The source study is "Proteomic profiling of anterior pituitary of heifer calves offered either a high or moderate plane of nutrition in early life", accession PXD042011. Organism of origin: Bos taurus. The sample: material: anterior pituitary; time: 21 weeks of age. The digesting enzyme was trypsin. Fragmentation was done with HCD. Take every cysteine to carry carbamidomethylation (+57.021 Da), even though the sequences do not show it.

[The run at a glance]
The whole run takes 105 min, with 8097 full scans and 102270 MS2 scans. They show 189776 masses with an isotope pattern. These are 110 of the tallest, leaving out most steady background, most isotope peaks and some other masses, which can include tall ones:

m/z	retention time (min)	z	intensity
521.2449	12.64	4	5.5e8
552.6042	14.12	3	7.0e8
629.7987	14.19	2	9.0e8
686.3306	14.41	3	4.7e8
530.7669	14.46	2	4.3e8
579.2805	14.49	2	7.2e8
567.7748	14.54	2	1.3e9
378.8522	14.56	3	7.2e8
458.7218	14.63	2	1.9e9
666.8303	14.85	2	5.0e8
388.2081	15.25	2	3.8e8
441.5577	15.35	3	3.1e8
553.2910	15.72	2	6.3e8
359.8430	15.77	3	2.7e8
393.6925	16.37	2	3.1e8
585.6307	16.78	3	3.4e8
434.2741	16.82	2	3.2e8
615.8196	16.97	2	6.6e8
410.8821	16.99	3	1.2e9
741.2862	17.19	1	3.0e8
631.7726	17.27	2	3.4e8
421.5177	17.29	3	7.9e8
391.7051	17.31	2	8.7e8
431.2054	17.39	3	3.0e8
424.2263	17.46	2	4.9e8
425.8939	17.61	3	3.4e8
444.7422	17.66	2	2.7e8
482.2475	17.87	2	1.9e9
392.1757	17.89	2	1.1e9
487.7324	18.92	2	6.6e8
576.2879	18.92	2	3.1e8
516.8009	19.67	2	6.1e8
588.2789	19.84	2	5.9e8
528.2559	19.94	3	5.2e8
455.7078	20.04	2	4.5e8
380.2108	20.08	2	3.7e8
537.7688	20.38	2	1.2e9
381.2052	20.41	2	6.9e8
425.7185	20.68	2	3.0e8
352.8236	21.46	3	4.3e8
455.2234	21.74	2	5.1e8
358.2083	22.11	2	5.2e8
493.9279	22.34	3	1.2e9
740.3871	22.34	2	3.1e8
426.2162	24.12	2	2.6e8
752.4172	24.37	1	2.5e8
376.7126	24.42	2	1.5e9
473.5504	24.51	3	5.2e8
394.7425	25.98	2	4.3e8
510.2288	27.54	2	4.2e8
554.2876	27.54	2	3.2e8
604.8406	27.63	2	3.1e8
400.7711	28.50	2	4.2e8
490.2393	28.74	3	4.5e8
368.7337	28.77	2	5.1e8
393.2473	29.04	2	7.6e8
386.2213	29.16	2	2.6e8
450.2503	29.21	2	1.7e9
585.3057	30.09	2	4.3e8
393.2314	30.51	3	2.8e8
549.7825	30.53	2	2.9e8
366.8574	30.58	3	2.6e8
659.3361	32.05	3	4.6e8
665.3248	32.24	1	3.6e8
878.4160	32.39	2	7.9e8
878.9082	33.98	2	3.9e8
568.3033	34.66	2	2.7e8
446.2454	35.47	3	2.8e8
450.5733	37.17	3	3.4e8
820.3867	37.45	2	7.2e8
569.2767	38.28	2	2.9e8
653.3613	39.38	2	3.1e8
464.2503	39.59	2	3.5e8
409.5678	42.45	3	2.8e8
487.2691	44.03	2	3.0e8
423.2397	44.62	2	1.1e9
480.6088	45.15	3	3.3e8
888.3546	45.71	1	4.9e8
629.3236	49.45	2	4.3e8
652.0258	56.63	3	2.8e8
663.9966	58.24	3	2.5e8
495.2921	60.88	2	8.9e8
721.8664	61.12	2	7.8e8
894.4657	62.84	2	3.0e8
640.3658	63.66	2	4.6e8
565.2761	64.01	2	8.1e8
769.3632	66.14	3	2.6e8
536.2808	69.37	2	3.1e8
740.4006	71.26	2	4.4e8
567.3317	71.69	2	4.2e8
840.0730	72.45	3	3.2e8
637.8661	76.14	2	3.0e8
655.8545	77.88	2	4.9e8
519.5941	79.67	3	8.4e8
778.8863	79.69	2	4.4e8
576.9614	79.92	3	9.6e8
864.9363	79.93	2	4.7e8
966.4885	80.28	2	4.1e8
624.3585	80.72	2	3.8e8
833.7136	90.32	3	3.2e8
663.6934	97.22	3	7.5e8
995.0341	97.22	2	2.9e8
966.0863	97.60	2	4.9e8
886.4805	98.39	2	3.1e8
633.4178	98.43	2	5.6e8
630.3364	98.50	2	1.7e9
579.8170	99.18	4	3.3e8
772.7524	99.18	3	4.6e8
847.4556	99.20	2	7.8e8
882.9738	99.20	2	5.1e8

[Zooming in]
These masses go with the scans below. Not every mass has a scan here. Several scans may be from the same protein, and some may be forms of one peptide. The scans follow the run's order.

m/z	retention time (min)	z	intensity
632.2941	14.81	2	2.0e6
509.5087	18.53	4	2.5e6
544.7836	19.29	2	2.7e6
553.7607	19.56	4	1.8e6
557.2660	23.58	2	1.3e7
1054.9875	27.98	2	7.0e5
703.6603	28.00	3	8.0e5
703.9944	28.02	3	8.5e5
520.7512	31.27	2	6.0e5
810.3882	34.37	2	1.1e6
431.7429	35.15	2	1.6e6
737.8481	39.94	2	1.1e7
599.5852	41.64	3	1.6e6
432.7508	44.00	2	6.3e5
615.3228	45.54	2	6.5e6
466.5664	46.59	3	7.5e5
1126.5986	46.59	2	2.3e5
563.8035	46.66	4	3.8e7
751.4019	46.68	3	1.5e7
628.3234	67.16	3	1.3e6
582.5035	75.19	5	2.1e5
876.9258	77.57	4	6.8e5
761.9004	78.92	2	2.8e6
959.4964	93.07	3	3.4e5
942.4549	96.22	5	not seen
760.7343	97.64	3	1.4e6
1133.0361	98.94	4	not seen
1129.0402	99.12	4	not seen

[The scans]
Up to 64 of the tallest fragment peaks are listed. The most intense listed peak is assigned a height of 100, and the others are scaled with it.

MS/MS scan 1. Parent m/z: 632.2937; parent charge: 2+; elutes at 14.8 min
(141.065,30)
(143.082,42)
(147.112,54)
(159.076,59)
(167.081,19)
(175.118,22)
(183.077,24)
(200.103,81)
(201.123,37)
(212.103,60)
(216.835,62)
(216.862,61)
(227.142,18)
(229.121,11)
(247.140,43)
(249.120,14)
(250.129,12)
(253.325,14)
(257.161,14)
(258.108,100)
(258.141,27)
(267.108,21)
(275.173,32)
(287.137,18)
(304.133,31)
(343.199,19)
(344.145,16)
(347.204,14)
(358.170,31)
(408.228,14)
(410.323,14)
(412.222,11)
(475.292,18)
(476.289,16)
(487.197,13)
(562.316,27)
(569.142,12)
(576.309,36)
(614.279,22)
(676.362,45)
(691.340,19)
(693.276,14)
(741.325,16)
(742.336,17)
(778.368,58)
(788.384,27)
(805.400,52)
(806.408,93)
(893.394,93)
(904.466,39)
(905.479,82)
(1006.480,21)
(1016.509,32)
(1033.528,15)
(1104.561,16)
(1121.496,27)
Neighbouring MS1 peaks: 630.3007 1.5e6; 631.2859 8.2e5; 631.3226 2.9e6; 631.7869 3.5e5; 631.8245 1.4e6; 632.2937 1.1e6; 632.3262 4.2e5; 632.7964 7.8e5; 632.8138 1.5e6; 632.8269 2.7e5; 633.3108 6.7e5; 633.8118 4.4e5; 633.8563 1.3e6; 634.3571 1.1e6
Sequences that fit:
* AADLDSDQTATR (0.99)
From: Reticulocalbin-1 (RCN1, G3N2L2)
Peak assignments: b2 143.08 | y1 175.12 | b3 258.11 | internal-DLD 344.15 | y3 347.20 | y5 576.31 | y6 691.34 | y7 778.37 | y8 893.39 | y9 1006.48 | y10 1121.50
Likely interfering peptide: ASAQVENSSLQK [z=2] - y1 147.11 | b2 159.08 | y2 275.17 | b4 358.17 | y5 562.32 | y6 676.36 | y7 805.40 | y8 904.47

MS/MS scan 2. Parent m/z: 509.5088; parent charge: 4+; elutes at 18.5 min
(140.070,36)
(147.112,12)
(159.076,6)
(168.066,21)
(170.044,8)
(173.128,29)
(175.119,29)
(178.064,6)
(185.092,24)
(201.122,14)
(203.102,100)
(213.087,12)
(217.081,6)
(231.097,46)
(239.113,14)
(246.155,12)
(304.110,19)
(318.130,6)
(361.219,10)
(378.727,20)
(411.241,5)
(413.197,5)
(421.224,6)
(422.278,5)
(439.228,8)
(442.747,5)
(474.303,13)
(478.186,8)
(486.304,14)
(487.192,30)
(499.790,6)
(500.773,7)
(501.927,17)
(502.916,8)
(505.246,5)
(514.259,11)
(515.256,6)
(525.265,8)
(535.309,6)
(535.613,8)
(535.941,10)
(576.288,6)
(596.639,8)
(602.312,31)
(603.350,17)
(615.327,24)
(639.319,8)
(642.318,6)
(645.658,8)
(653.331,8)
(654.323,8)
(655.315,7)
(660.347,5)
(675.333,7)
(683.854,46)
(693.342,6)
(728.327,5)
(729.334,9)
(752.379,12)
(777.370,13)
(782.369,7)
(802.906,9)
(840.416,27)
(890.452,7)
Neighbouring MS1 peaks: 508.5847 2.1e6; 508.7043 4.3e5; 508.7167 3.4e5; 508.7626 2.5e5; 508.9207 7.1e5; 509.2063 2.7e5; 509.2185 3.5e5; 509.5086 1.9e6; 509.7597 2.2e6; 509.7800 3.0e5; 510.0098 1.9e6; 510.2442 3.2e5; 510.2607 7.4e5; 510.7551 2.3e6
Sequences that fit:
* TESLTHHCALENRPLTR (0.99)
From: Somatomedin-B and thrombospondin type-1 domain-containing protein (SBSPON, Q32L50)
Peak assignments: internal-SL-CO 173.13 | y1 175.12 | internal-SL 201.12 | a2 203.10 | b2-H2O 213.09 | internal-ES 217.08 | b2 231.10 | internal-TH 239.11 | b3 318.13 | y6^2 378.73 | internal-SLTH 439.23 | y4 486.30 | y8^2 499.79 | y12^3 501.93 | y9^2 535.31 | y13^3 535.61 | y15^3 602.31 | y10^2 615.33 | y11^2 683.85 | y12^2 752.38 | y13^2 802.91

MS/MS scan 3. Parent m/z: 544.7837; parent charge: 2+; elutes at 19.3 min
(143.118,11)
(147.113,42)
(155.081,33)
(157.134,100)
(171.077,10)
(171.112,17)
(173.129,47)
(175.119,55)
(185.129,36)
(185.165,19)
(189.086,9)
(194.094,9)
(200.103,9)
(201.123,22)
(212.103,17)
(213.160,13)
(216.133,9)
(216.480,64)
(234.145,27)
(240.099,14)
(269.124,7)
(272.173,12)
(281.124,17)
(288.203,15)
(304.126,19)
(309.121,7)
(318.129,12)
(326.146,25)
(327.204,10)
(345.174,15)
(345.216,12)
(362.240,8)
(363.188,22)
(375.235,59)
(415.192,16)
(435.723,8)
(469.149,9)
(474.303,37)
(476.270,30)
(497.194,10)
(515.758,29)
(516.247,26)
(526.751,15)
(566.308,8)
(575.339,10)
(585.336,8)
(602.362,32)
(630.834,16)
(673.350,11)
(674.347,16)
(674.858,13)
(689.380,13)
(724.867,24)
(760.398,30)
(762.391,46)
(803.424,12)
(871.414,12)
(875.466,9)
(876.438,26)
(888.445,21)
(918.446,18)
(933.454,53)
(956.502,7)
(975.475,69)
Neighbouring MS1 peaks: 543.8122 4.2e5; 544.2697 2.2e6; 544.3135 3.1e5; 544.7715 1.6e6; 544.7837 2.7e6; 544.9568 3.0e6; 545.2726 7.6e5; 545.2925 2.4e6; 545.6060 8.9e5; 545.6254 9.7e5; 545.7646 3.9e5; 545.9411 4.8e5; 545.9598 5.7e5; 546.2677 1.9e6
Sequences that fit:
* IGDNNVIESK (0.99)
From: Dynactin subunit 6 (DCTN6, Q148G7)
Peak assignments: a2 143.12 | y1 147.11 | b2 171.11 | y2-H2O 216.13 | y2 234.15 | internal-NVI 327.20 | y3-H2O 345.17 | y3 363.19 | y4 476.27 | b5-NH3 497.19 | y5 575.34 | y6 689.38 | y7 803.42 | y8 918.45 | y9 975.48

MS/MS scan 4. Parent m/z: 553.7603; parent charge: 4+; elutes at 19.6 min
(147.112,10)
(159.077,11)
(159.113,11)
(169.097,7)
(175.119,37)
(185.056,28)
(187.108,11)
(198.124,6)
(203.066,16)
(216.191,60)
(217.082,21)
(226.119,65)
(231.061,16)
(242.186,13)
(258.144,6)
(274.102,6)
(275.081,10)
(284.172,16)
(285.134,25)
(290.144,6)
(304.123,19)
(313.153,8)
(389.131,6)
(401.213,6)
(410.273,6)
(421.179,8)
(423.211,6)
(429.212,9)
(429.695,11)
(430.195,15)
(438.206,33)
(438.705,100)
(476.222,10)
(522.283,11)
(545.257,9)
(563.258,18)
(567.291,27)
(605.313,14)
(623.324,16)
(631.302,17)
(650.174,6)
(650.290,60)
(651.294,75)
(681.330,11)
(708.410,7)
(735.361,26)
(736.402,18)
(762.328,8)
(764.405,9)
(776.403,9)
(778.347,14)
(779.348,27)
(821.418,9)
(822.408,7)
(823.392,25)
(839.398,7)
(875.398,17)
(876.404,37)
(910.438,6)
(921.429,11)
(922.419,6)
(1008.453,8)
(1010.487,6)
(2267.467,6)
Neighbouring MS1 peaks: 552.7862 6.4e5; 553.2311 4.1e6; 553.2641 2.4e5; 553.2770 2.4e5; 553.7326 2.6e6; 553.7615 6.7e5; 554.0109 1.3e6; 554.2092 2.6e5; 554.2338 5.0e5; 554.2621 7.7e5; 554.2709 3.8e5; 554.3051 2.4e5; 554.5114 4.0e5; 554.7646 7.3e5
Sequences that fit:
* RHEVTICNYEASANPADHK (0.99)
From: PITH domain-containing protein 1 (PITHD1, A5PK88)
Peak assignments: y1 147.11 | y2 284.17 | b3 423.21 | b4 522.28 | y5 567.29 | b5-H2O 605.31 | b5 623.32 | y12-NH3^2 650.29 | y6 681.33 | b6 736.40 | y8 839.40 | y9 910.44 | b8 1010.49

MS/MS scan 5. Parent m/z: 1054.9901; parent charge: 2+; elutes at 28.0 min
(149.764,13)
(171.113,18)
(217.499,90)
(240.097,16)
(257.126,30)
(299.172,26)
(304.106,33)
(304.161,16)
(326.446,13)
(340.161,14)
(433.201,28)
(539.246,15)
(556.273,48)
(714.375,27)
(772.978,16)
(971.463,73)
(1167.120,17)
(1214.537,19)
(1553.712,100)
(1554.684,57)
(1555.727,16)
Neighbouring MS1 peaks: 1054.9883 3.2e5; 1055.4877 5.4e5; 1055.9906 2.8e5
Sequences that fit:
* AVQQEPQNGGEPCPALEER (0.90)
From: Somatomedin-B and thrombospondin type-1 domain-containing protein (SBSPON, Q32L50)
Peak assignments: b2 171.11 | internal-QQ 257.13 | b3 299.17 | y2 304.16 | internal-PQN 340.16 | y3 433.20 | b5-NH3 539.25 | b5 556.27 | y6 714.38 | y8 971.46 | y11 1214.54 | y14 1553.71

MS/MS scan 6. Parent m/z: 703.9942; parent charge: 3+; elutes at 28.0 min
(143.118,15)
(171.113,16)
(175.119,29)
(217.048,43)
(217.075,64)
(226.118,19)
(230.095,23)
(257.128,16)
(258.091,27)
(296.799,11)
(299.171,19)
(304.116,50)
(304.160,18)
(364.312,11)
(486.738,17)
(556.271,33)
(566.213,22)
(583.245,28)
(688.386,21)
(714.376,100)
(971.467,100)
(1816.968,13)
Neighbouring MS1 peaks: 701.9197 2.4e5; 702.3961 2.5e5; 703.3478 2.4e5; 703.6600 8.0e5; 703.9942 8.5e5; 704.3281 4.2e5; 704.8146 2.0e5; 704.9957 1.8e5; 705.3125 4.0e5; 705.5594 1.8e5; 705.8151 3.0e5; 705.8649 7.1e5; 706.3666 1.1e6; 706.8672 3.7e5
Sequences that fit:
* AVQQEPQNGGEPCPALEER selected as M+1 (0.90)
From: Somatomedin-B and thrombospondin type-1 domain-containing protein (SBSPON, Q32L50)
Peak assignments: a2 143.12 | b2 171.11 | y1 175.12 | internal-PQ 226.12 | internal-PC-CO 230.10 | internal-PC 258.09 | b3 299.17 | y2 304.16 | b5 556.27 | internal-PQNGGE 583.25 | y6 714.38 | y8 971.47

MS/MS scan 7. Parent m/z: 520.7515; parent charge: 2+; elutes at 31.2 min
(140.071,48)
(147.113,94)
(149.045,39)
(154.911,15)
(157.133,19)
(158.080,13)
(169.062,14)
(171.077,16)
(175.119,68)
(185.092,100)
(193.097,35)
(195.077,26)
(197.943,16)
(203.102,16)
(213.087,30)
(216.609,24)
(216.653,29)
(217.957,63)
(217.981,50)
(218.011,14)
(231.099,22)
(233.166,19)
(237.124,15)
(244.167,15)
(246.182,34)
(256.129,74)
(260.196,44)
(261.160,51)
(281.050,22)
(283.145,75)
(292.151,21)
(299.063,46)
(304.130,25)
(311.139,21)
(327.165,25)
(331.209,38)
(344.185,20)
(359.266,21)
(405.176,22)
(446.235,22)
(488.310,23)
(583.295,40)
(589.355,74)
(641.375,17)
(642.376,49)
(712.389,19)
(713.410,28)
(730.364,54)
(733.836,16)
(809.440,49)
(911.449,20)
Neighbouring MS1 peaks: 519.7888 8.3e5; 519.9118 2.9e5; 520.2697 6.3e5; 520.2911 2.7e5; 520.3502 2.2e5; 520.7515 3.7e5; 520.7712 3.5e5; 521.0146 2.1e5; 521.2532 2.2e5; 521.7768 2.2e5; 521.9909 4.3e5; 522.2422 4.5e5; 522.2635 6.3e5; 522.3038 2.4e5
Sequences that fit:
* FYFHDGVR (0.99)
From: Importin 5 (IPO5, A0ABI0P597)
Peak assignments: y1 175.12 | a2 283.15 | y5^2 292.15 | b2 311.14 | y3 331.21 | y4 446.24 | y5 583.30 | y6 730.36
Likely interfering peptide: ETGYTELVK [z=2] - y1 147.11 | b2 231.10 | y2 246.18 | y3 359.27 | y4 488.31 | y5 589.36 | y7 809.44

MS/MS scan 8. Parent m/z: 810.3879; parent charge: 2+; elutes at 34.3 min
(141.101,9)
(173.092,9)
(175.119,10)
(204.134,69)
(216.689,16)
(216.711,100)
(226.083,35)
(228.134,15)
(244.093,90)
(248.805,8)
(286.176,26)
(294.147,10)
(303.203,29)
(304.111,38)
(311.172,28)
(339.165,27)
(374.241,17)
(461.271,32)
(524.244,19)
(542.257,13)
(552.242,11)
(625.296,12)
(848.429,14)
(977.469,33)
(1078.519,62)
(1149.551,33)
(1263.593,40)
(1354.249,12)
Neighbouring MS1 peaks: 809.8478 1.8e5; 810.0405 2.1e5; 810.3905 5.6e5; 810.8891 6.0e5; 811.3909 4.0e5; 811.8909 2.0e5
Sequences that fit:
* ENINATENCISAVGK (0.99)
From: Importin 5 (IPO5, A0ABI0P597)
Peak assignments: internal-AT 173.09 | y2 204.13 | b2-H2O 226.08 | internal-NI 228.13 | b2 244.09 | y3-NH3 286.18 | y3 303.20 | b3-H2O 339.17 | y4 374.24 | y5 461.27 | b5-H2O 524.24 | b5 542.26 | b6-H2O 625.30 | y8 848.43 | y9 977.47 | y10 1078.52 | y11 1149.55 | y12 1263.59

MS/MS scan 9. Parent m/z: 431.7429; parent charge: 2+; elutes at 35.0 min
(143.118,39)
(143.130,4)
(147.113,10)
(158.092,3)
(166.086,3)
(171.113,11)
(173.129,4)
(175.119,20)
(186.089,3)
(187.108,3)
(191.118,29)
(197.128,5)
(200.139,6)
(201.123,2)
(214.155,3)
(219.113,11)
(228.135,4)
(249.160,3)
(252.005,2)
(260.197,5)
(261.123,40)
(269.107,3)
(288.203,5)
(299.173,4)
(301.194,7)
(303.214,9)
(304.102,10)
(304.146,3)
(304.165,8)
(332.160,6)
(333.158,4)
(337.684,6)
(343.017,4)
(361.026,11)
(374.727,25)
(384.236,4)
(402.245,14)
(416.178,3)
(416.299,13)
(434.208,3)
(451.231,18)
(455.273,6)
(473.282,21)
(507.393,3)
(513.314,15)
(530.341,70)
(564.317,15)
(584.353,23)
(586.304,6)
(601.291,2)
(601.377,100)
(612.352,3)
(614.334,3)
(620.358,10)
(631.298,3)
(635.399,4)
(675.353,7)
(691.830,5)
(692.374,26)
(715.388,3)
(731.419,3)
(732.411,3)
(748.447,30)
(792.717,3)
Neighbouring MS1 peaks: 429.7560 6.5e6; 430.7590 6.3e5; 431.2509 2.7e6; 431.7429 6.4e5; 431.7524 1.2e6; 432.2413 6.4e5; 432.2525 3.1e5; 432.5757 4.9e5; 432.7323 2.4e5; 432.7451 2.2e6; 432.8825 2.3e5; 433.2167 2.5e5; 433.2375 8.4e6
Sequences that fit:
* AVQIFER (0.98)
From: Deoxyguanosine kinase (DGUOK, Q2KIN2)
Peak assignments: a2 143.12 | y1-NH3 158.09 | b2 171.11 | y1 175.12 | b3 299.17 | y2 304.17 | y5-H2O^2 337.68 | y3-NH3 434.21 | y3 451.23 | y4 564.32 | y5-NH3 675.35 | y5 692.37

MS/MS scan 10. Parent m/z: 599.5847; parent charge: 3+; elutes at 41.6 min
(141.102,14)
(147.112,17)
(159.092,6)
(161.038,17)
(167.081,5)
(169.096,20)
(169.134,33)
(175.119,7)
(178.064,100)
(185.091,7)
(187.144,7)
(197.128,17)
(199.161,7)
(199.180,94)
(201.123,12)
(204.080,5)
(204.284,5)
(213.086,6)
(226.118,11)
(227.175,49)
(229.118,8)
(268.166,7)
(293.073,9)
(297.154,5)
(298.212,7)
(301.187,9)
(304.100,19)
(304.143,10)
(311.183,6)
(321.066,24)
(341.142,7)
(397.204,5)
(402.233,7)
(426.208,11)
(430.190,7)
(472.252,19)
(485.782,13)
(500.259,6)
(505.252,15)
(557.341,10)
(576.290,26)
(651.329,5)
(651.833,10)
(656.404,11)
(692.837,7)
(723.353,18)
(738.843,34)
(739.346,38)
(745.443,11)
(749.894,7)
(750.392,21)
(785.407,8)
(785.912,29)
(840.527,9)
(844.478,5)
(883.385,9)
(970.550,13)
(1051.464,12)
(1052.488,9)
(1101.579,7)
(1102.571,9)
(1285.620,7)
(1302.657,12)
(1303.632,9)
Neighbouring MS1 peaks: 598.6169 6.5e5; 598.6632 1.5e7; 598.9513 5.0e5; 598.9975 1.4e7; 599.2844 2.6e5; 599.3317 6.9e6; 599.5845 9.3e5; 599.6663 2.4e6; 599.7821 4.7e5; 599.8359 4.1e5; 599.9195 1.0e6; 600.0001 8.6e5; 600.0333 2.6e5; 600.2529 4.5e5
Sequences that fit:
* CCPGRDPACFASGWR (0.99)
From: Somatomedin-B and thrombospondin type-1 domain-containing protein (SBSPON, Q32L50)
Peak assignments: imm. W 159.09 | y1 175.12 | a2 293.07 | b2 321.07 | y4 505.25 | y5 576.29 | y6 723.35 | y13^2 738.84 | y13^2 13C 739.35 | y7 883.39 | y9 1051.46
Likely interfering peptide: ETQALVLAPTR [z=2] - b4 430.19 | y5 557.34 | y6 656.40 | y8 840.53

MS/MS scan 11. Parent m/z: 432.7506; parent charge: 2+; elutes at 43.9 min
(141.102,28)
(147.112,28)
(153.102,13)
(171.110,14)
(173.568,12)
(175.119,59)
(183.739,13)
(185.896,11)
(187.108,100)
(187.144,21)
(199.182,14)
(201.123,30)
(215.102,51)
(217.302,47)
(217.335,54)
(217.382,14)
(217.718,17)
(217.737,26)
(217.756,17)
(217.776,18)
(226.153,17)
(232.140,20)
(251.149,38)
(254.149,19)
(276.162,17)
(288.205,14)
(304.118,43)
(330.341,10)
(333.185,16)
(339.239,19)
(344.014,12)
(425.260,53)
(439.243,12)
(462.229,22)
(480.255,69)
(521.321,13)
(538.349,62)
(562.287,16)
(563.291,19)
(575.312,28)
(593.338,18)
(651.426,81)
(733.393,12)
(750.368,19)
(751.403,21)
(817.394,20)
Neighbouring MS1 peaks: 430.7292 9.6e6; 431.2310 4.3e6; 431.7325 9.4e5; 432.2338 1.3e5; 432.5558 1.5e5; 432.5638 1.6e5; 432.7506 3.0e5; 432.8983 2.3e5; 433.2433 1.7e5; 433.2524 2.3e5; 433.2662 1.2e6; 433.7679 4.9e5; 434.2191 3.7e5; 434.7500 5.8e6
Sequences that fit:
* LGTIFGTR (0.99)
From: Armadillo repeat containing X-linked 1 (ARMCX1, Q17QN5)
Peak assignments: b2-H2O 153.10 | b2 171.11 | y1 175.12 | b3-H2O 254.15 | y2 276.16 | y3 333.19 | y4 480.26 | y5 593.34 | y7-H2O 733.39 | y7 751.40

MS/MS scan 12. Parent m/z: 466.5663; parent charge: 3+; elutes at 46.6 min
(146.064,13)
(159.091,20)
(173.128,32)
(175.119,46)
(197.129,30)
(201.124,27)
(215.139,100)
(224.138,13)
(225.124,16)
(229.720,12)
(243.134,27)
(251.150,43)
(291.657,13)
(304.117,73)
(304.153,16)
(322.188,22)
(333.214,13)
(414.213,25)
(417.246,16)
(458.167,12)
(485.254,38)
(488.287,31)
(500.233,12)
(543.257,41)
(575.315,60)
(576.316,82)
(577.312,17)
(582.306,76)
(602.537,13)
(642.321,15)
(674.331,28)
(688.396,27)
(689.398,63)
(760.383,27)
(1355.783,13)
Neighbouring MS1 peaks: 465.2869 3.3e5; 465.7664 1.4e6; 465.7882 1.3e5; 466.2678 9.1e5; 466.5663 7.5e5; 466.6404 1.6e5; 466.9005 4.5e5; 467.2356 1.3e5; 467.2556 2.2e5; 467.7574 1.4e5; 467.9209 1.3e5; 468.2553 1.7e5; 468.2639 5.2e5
Sequences that fit:
* LHYEVSSPYFR (0.99)
From: Cadherin-13 (CDH13, Q3B7N0)
Peak assignments: y1 175.12 | b2 251.15 | y4^2 291.66 | y2 322.19 | b3 414.21 | y3 485.25 | b4 543.26 | y4 582.31 | b5 642.32
Likely interfering peptide: EILSALER [z=2] - b2 243.13 | y3 417.25 | y4 488.29 | y5 575.32 | y6 688.40

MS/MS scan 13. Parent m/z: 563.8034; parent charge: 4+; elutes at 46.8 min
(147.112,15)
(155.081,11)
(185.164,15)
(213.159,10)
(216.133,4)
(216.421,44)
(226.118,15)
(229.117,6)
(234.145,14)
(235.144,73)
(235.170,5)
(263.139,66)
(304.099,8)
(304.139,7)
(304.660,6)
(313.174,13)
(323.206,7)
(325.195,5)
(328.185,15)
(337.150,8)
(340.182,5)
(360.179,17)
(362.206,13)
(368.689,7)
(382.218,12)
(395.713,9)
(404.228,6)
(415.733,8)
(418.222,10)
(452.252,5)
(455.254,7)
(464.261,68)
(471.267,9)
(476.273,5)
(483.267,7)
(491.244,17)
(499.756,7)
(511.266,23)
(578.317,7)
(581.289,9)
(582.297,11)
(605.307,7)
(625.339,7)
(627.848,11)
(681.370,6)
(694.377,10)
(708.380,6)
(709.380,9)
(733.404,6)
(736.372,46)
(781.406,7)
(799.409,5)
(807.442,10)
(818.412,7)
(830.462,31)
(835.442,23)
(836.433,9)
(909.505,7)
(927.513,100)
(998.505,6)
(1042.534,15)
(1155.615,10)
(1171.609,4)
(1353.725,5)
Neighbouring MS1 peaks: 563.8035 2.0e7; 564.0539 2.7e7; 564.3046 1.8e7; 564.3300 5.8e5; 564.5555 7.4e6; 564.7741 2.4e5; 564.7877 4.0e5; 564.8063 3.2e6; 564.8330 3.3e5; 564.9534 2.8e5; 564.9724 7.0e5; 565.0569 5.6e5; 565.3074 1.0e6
Sequences that fit:
* GPAREPQVYVLDPPKEELSK (0.99)
From: Ig-like domain-containing protein (A0AAA9T0J6)
Peak assignments: y1 147.11 | b2 155.08 | internal-VL-CO 185.16 | internal-VL 213.16 | y2-H2O 216.13 | b3 226.12 | internal-LD 229.12 | y2 234.15 | internal-VY-CO 235.14 | internal-VY 263.14 | b6^2 304.66 | internal-PPK 323.21 | internal-PAR 325.20 | internal-VLD 328.19 | b7-NH3^2 360.18 | internal-VYV 362.21 | b7^2 368.69 | b4 382.22 | y7^2 415.73 | b8^2 418.22 | internal-PPKE 452.25 | y8-H2O^2 455.25 | y8^2 464.26 | y4 476.27 | a5 483.27 | b9-NH3^2 491.24 | b9^2 499.76 | b5 511.27 | y10^2 578.32 | internal-PPKEE 581.29 | y5 605.31 | y11^2 627.85 | internal-PPKEEL 694.38 | a7 708.38 | y12^2 709.38 | y6 733.40 | b7 736.37 | a8 807.44 | b8-NH3 818.41 | y7 830.46 | b8 835.44 | y8-H2O 909.51 | y8 927.51 | b9 998.51 | y9 1042.53 | y10 1155.62

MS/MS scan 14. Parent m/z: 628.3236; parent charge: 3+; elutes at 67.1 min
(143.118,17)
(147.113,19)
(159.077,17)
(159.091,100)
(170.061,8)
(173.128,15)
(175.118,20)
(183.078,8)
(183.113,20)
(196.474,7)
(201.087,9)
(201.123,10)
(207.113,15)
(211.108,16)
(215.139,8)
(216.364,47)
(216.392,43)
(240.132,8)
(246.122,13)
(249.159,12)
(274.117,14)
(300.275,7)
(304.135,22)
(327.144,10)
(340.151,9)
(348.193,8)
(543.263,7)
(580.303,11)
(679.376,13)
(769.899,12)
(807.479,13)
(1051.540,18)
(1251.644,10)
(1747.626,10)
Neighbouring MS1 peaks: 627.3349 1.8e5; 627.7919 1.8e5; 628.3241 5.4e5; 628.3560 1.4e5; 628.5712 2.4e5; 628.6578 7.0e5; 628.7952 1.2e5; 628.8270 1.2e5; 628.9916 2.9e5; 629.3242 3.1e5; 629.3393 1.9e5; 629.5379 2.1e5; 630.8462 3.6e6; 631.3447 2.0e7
Sequences that fit:
* ASWSSLSIDEKVELYR (0.99)
From: Cytochrome c oxidase subunit 4 isoform 1, mitochondrial (COX4I1, P00423)
Peak assignments: b2 159.08 | imm. W 159.09 | y1 175.12 | b3-H2O 327.14 | y4 580.30 | y5 679.38 | y13^2 769.90 | y6 807.48 | y8 1051.54 | y10 1251.64

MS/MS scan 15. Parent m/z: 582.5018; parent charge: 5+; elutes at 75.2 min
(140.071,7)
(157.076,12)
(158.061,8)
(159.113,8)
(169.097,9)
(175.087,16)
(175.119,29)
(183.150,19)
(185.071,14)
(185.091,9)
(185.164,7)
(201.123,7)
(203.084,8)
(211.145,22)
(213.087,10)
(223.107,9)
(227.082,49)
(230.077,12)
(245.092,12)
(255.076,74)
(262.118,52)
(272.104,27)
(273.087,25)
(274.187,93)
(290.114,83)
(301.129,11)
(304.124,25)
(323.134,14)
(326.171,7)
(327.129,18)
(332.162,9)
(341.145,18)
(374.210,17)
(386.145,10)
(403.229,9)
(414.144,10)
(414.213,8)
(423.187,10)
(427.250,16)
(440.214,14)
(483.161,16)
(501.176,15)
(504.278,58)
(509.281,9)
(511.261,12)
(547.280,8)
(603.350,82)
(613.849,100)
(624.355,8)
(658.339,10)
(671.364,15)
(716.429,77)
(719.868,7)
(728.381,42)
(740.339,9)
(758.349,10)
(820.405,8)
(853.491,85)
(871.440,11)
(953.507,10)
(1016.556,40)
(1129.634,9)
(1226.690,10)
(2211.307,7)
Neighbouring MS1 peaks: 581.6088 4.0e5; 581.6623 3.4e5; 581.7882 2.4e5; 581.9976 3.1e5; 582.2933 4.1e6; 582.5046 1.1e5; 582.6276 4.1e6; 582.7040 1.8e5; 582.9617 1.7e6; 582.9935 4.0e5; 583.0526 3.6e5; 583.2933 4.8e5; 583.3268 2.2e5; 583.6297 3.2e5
Sequences that fit:
* FYFHDGVRVAAAESMPLLLECARVR selected as M+1 (0.60)
From: Importin 5 (IPO5, A0ABI0P597), if the peptide is right
Peak assignments: y1 175.12 | y2 274.19 | y10^2 613.85 | y8 1016.56 | y9 1129.63 | y10 1226.69

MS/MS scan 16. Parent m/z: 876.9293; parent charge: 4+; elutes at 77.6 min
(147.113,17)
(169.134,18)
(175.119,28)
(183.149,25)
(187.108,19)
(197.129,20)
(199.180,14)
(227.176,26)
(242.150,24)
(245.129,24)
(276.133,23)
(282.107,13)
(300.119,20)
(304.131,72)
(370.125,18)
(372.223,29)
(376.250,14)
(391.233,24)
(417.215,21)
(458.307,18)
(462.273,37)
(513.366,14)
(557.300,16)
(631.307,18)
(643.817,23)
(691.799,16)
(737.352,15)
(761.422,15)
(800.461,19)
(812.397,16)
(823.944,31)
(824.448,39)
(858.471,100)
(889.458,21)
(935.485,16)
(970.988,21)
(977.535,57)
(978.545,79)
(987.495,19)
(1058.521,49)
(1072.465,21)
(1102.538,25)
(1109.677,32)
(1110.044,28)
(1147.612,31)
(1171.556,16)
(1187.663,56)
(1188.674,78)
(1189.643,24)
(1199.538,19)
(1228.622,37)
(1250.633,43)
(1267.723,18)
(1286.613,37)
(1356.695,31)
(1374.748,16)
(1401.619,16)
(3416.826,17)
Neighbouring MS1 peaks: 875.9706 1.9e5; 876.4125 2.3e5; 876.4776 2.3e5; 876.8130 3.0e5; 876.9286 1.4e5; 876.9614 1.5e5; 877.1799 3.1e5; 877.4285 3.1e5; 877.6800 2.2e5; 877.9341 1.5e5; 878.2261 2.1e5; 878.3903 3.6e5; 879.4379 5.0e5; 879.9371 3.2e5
Sequences that fit:
* RIEVEQALAHPYLEQYYDPSDEPVAEAPFK (0.90)
From: Mitogen-activated protein kinase 1 (MAPK1, P46196)
Peak assignments: y1 147.11 | internal-DPS-H2O 282.11 | internal-DPS 300.12 | y3 391.23 | y4 462.27 | internal-PYLEQ 631.31 | y12^2 643.82 | y7 761.42 | y8 858.47 | b15^2 889.46 | b16^2 970.99 | y9 987.50 | y10 1102.54 | b18^2 1110.04 | b10 1147.61 | y11-H2O 1171.56 | y12 1286.61

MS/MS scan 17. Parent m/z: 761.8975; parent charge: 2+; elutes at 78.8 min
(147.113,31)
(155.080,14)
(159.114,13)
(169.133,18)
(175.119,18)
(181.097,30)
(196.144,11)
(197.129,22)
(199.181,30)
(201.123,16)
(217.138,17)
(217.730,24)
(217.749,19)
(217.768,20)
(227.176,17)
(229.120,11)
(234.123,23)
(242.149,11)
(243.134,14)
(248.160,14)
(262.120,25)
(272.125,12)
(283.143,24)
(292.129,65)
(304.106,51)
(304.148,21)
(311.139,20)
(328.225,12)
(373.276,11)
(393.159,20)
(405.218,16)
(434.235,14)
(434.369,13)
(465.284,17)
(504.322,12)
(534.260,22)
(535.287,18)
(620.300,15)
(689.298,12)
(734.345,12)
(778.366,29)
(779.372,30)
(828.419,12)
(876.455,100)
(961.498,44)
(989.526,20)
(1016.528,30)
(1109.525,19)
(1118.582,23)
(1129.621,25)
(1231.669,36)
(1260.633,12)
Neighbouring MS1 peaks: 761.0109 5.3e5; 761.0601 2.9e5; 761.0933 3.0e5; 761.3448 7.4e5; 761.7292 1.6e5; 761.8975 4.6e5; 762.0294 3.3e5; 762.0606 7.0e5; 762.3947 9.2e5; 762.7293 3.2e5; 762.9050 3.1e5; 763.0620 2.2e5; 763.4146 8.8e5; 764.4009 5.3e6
Sequences that fit:
* YQLEIPENFITR (0.90)
From: DNA mismatch repair protein (MSH6, A0AAA9SZP1)
Peak assignments: y1 175.12 | b2 292.13 | b4 534.26 | y7 876.46 | y9 1118.58 | y10 1231.67

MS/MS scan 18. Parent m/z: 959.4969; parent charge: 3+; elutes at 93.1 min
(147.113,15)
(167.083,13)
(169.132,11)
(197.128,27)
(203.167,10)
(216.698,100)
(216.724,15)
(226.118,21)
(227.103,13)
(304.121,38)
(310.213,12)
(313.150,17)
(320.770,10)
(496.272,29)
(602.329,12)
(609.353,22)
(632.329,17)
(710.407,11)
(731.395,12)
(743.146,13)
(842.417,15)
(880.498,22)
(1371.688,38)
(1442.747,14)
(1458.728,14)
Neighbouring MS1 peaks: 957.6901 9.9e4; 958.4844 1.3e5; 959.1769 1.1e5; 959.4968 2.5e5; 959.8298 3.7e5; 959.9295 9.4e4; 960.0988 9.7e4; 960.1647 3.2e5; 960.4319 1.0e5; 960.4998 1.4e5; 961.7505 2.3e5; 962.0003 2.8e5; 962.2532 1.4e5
Sequences that fit:
* ADLPVITIDPASPQSPESVDLVNEELK (0.90)
From: Sodium/hydrogen exchanger 1 (SLC9A1, Q28036)
Peak assignments: y1 147.11 | internal-LPV 310.21 | internal-SPQ 313.15 | b5 496.27 | b6 609.35 | y5 632.33 | b7 710.41 | y6 731.40 | y15^2 842.42 | y12 1371.69 | y13 1458.73

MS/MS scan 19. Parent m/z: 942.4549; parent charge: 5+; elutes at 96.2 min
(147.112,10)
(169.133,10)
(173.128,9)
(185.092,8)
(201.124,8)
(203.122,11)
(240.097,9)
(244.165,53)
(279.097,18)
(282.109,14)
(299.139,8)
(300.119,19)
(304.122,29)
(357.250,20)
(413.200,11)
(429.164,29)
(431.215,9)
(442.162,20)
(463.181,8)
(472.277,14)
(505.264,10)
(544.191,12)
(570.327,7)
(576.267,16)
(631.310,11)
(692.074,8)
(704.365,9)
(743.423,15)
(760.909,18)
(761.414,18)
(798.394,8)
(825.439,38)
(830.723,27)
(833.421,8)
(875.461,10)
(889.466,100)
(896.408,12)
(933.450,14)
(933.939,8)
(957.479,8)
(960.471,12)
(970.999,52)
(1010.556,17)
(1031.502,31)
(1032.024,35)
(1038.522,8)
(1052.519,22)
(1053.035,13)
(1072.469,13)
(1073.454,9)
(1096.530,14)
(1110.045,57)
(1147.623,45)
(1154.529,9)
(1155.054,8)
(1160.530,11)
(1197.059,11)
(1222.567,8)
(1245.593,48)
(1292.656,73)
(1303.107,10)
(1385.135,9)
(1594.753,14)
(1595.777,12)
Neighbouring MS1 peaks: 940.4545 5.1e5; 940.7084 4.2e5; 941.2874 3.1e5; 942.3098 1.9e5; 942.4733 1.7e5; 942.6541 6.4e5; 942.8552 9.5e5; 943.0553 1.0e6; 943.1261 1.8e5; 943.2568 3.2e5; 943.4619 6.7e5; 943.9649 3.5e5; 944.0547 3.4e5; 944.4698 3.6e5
Compared with scan 16, this peptide measures about 1203.55 Da heavier. The peaks in common include scan 16's b10, b15^2, b16^2, b18^2 and y1. Shifted by that mass, divided by the ion's charge: scan 16's y12^2 to 1245.59 (y22^2 here).
Sequences that fit:
* RIEVEQALAHPYLEQYYDPSDEPVAEAPFKFDMELDDLPK (0.98)
From: Mitogen-activated protein kinase 1 (MAPK1, P46196)
Peak assignments: y1 147.11 | internal-PS 185.09 | y2 244.17 | internal-YD 279.10 | internal-DPS-H2O 282.11 | internal-DPS 300.12 | y3 357.25 | internal-PSDE 429.16 | internal-YYD 442.16 | internal-YDPS 463.18 | y4 472.28 | internal-PYLEQ 631.31 | b12^2 704.37 | b13^2 760.91 | b13^2 13C 761.41 | y21^3 798.39 | b14^2 825.44 | y22^3 830.72 | y14^2 833.42 | b15^2 889.47 | y16^2 933.45 | y8 960.47 | b16^2 971.00 | b9 1010.56 | y18^2 1031.50 | b17^2 1052.52 | b18^2 1110.05 | b10 1147.62 | y21^2 1197.06 | y10 1222.57 | y22^2 1245.59 | y23^2 1303.11

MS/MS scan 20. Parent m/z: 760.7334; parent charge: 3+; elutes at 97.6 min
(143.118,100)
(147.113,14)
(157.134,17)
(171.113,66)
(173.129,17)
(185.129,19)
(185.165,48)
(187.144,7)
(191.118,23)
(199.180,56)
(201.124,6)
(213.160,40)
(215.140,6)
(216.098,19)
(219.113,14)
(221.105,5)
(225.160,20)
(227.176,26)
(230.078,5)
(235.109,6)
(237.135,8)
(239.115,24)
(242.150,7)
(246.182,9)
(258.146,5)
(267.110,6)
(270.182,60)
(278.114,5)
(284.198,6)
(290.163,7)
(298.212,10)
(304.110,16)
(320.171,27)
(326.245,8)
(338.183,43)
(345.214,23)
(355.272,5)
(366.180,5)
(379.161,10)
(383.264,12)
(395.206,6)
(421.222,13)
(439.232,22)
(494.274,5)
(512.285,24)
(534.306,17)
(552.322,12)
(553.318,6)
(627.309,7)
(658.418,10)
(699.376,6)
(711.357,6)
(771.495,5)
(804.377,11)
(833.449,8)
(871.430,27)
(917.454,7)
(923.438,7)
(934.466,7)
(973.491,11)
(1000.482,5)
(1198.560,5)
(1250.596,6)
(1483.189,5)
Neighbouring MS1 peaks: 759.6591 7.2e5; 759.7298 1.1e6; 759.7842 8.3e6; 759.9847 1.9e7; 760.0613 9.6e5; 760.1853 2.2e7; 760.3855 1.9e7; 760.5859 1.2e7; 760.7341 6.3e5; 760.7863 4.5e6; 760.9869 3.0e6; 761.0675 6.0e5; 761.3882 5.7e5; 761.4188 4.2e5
Sequences that fit:
* IALDHNQMFQYFITIVPTK selected as M+1 (0.60)
From: Endoplasmic reticulum-Golgi intermediate compartment protein (ERGIC2, Q0IIJ1), if the peptide is right
Peak assignments: y1 147.11 | a2 157.13 | b2 185.13 | y5-H2O^2 270.18 | b3 298.21 | y3 345.21 | y6 658.42 | y7 771.50 | b8 923.44 | b10 1198.56

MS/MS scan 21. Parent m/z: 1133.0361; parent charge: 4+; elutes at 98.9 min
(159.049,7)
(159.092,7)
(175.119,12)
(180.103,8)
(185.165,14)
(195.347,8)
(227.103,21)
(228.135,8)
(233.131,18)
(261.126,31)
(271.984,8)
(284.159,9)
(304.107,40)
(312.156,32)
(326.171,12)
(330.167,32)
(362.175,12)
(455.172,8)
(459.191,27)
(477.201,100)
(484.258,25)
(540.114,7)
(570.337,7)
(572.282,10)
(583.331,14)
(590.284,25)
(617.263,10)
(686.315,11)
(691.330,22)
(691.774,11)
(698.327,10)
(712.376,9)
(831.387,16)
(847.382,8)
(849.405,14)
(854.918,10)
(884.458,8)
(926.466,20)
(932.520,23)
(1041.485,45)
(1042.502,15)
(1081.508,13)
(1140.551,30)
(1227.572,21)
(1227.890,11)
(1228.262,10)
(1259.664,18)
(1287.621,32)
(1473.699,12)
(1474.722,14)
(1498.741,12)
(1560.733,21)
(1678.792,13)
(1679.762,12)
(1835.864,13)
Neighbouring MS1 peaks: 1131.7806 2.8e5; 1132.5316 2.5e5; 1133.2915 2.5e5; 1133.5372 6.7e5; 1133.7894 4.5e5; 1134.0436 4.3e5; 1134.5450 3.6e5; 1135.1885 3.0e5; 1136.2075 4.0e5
Sequences that fit:
* DTLM(ox)ITGTPEVTCVVVNVGHDNPEVQFSWFVDDVEVHTAR (0.90)
From: Ig-like domain-containing protein (A0AAA9T0J6)
Peak assignments: imm. W 159.09 | y1 175.12 | internal-PE 227.10 | internal-VQ 228.14 | internal-LM(ox)-CO 233.13 | internal-LM(ox) 261.13 | b3-H2O 312.16 | internal-PEV 326.17 | b3 330.17 | internal-TLM(ox) 362.18 | b4-H2O 459.19 | b4 477.20 | y4 484.26 | b5-H2O 572.28 | y5 583.33 | b5 590.28 | internal-PEVTCV 686.32 | b6 691.33 | y6 712.38 | b8-H2O 831.39 | b8 849.41 | y8 926.47 | y9 1041.49 | y10 1140.55 | y32^3 1227.57 | y11 1287.62 | y12 1473.70 | y13 1560.73 | y15 1835.86

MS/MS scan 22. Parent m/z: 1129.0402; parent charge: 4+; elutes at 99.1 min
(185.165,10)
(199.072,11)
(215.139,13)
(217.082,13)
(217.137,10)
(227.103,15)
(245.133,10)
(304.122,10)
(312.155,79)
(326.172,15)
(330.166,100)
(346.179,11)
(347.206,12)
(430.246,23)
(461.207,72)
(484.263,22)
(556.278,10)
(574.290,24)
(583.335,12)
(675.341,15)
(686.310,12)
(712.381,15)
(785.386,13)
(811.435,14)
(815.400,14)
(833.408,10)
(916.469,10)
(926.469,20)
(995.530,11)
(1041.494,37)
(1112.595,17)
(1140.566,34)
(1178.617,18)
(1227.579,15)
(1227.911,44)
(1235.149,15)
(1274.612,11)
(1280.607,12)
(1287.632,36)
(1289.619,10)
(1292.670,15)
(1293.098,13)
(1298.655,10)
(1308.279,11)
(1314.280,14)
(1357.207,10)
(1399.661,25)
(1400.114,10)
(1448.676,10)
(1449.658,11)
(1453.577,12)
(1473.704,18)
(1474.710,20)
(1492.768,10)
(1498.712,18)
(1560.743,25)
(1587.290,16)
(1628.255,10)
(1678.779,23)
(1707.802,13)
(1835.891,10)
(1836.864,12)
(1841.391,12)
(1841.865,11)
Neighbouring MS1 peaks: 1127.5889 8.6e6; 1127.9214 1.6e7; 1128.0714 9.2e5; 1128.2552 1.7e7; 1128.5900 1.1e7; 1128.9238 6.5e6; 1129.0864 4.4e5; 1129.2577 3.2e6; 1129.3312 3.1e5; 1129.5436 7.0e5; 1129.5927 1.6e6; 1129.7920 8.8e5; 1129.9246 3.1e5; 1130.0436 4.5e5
Relative to scan 21, this peptide measures about 15.98 Da lighter. Shared peaks include scan 21's y8, y9, y10, y11, y12, y13, y15 and y32^3. Shifted by that mass: that scan's b4 to 461.21, b5 to 574.29, b6 to 675.34, b8 to 833.41.
Sequences that fit:
* DTLMITGTPEVTCVVVNVGHDNPEVQFSWFVDDVEVHTAR (0.99)
From: Ig-like domain-containing protein (A0AAA9T0J6)
Peak assignments: b2-H2O 199.07 | internal-TL 215.14 | b2 217.08 | internal-LM-CO 217.14 | internal-PE 227.10 | internal-LM 245.13 | b3-H2O 312.16 | internal-PEV 326.17 | b3 330.17 | internal-TLM 346.18 | y3 347.21 | b4 461.21 | y4 484.26 | b5-H2O 556.28 | b5 574.29 | y5 583.34 | b6 675.34 | y6 712.38 | y7 811.44 | b8-H2O 815.40 | b8 833.41 | y8 926.47 | y9 1041.49 | y10 1140.57 | y32^3 1227.58 | y32^3 13C 1227.91 | y11 1287.63 | y25^2 1448.68 | y12 1473.70 | y12 13C 1474.71 | y13 1560.74 | b30-NH3^2 1678.78 | y14 1707.80 | y15 1835.89

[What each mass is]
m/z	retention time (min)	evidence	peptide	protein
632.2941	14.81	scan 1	AADLDSDQTATR	RCN1
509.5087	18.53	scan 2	TESLTHHCALENRPLTR	SBSPON
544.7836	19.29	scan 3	IGDNNVIESK	DCTN6
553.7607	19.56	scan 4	RHEVTICNYEASANPADHK	PITHD1
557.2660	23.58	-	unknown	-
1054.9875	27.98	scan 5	AVQQEPQNGGEPCPALEER	SBSPON
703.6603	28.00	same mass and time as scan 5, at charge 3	AVQQEPQNGGEPCPALEER	SBSPON
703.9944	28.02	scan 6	AVQQEPQNGGEPCPALEER selected as M+1	SBSPON
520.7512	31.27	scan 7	FYFHDGVR	IPO5
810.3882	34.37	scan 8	ENINATENCISAVGK	IPO5
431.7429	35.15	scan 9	AVQIFER	DGUOK
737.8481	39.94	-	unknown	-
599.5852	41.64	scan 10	CCPGRDPACFASGWR	SBSPON
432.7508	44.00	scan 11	LGTIFGTR	ARMCX1
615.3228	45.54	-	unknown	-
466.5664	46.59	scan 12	LHYEVSSPYFR	CDH13
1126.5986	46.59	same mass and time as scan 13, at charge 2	GPAREPQVYVLDPPKEELSK	Ig-like domain-containing protein (A0AAA9T0J6)
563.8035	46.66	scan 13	GPAREPQVYVLDPPKEELSK	Ig-like domain-containing protein (A0AAA9T0J6)
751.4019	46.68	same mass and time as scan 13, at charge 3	GPAREPQVYVLDPPKEELSK	Ig-like domain-containing protein (A0AAA9T0J6)
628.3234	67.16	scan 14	ASWSSLSIDEKVELYR	COX4I1
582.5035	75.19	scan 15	FYFHDGVRVAAAESMPLLLECARVR selected as M+1 (uncertain)	IPO5, if the peptide is right
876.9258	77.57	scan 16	RIEVEQALAHPYLEQYYDPSDEPVAEAPFK	MAPK1
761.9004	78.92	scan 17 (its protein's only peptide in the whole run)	YQLEIPENFITR	MSH6 (rests on one peptide)
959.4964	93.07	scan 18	ADLPVITIDPASPQSPESVDLVNEELK	SLC9A1
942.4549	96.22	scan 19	RIEVEQALAHPYLEQYYDPSDEPVAEAPFKFDMELDDLPK	MAPK1
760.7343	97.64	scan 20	IALDHNQMFQYFITIVPTK selected as M+1 (uncertain)	ERGIC2, if the peptide is right
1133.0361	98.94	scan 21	DTLM(ox)ITGTPEVTCVVVNVGHDNPEVQFSWFVDDVEVHTAR	Ig-like domain-containing protein (A0AAA9T0J6)
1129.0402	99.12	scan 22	DTLMITGTPEVTCVVVNVGHDNPEVQFSWFVDDVEVHTAR	Ig-like domain-containing protein (A0AAA9T0J6)

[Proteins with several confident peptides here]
- Scans 2, 5, 6 and 10: 3 peptides of Somatomedin-B and thrombospondin type-1 domain-containing protein (SBSPON, Q32L50). These scans cover residues 28-42, 100-118 and 174-190 of its 264 residues.
- Scans 7 and 8: 2 peptides of Importin 5 (IPO5, A0ABI0P597). These scans cover residues 713-720 and 964-978 of its 1097 residues. Scan 15 may belong here too.
- Scans 13, 21 and 22: 2 peptides of Ig-like domain-containing protein (A0AAA9T0J6). These scans cover residues 94-133 and 186-205 of its 364 residues.
- Scans 16 and 19: 2 peptides of Mitogen-activated protein kinase 1 (MAPK1, P46196). These scans cover residues 301-340 of its 360 residues.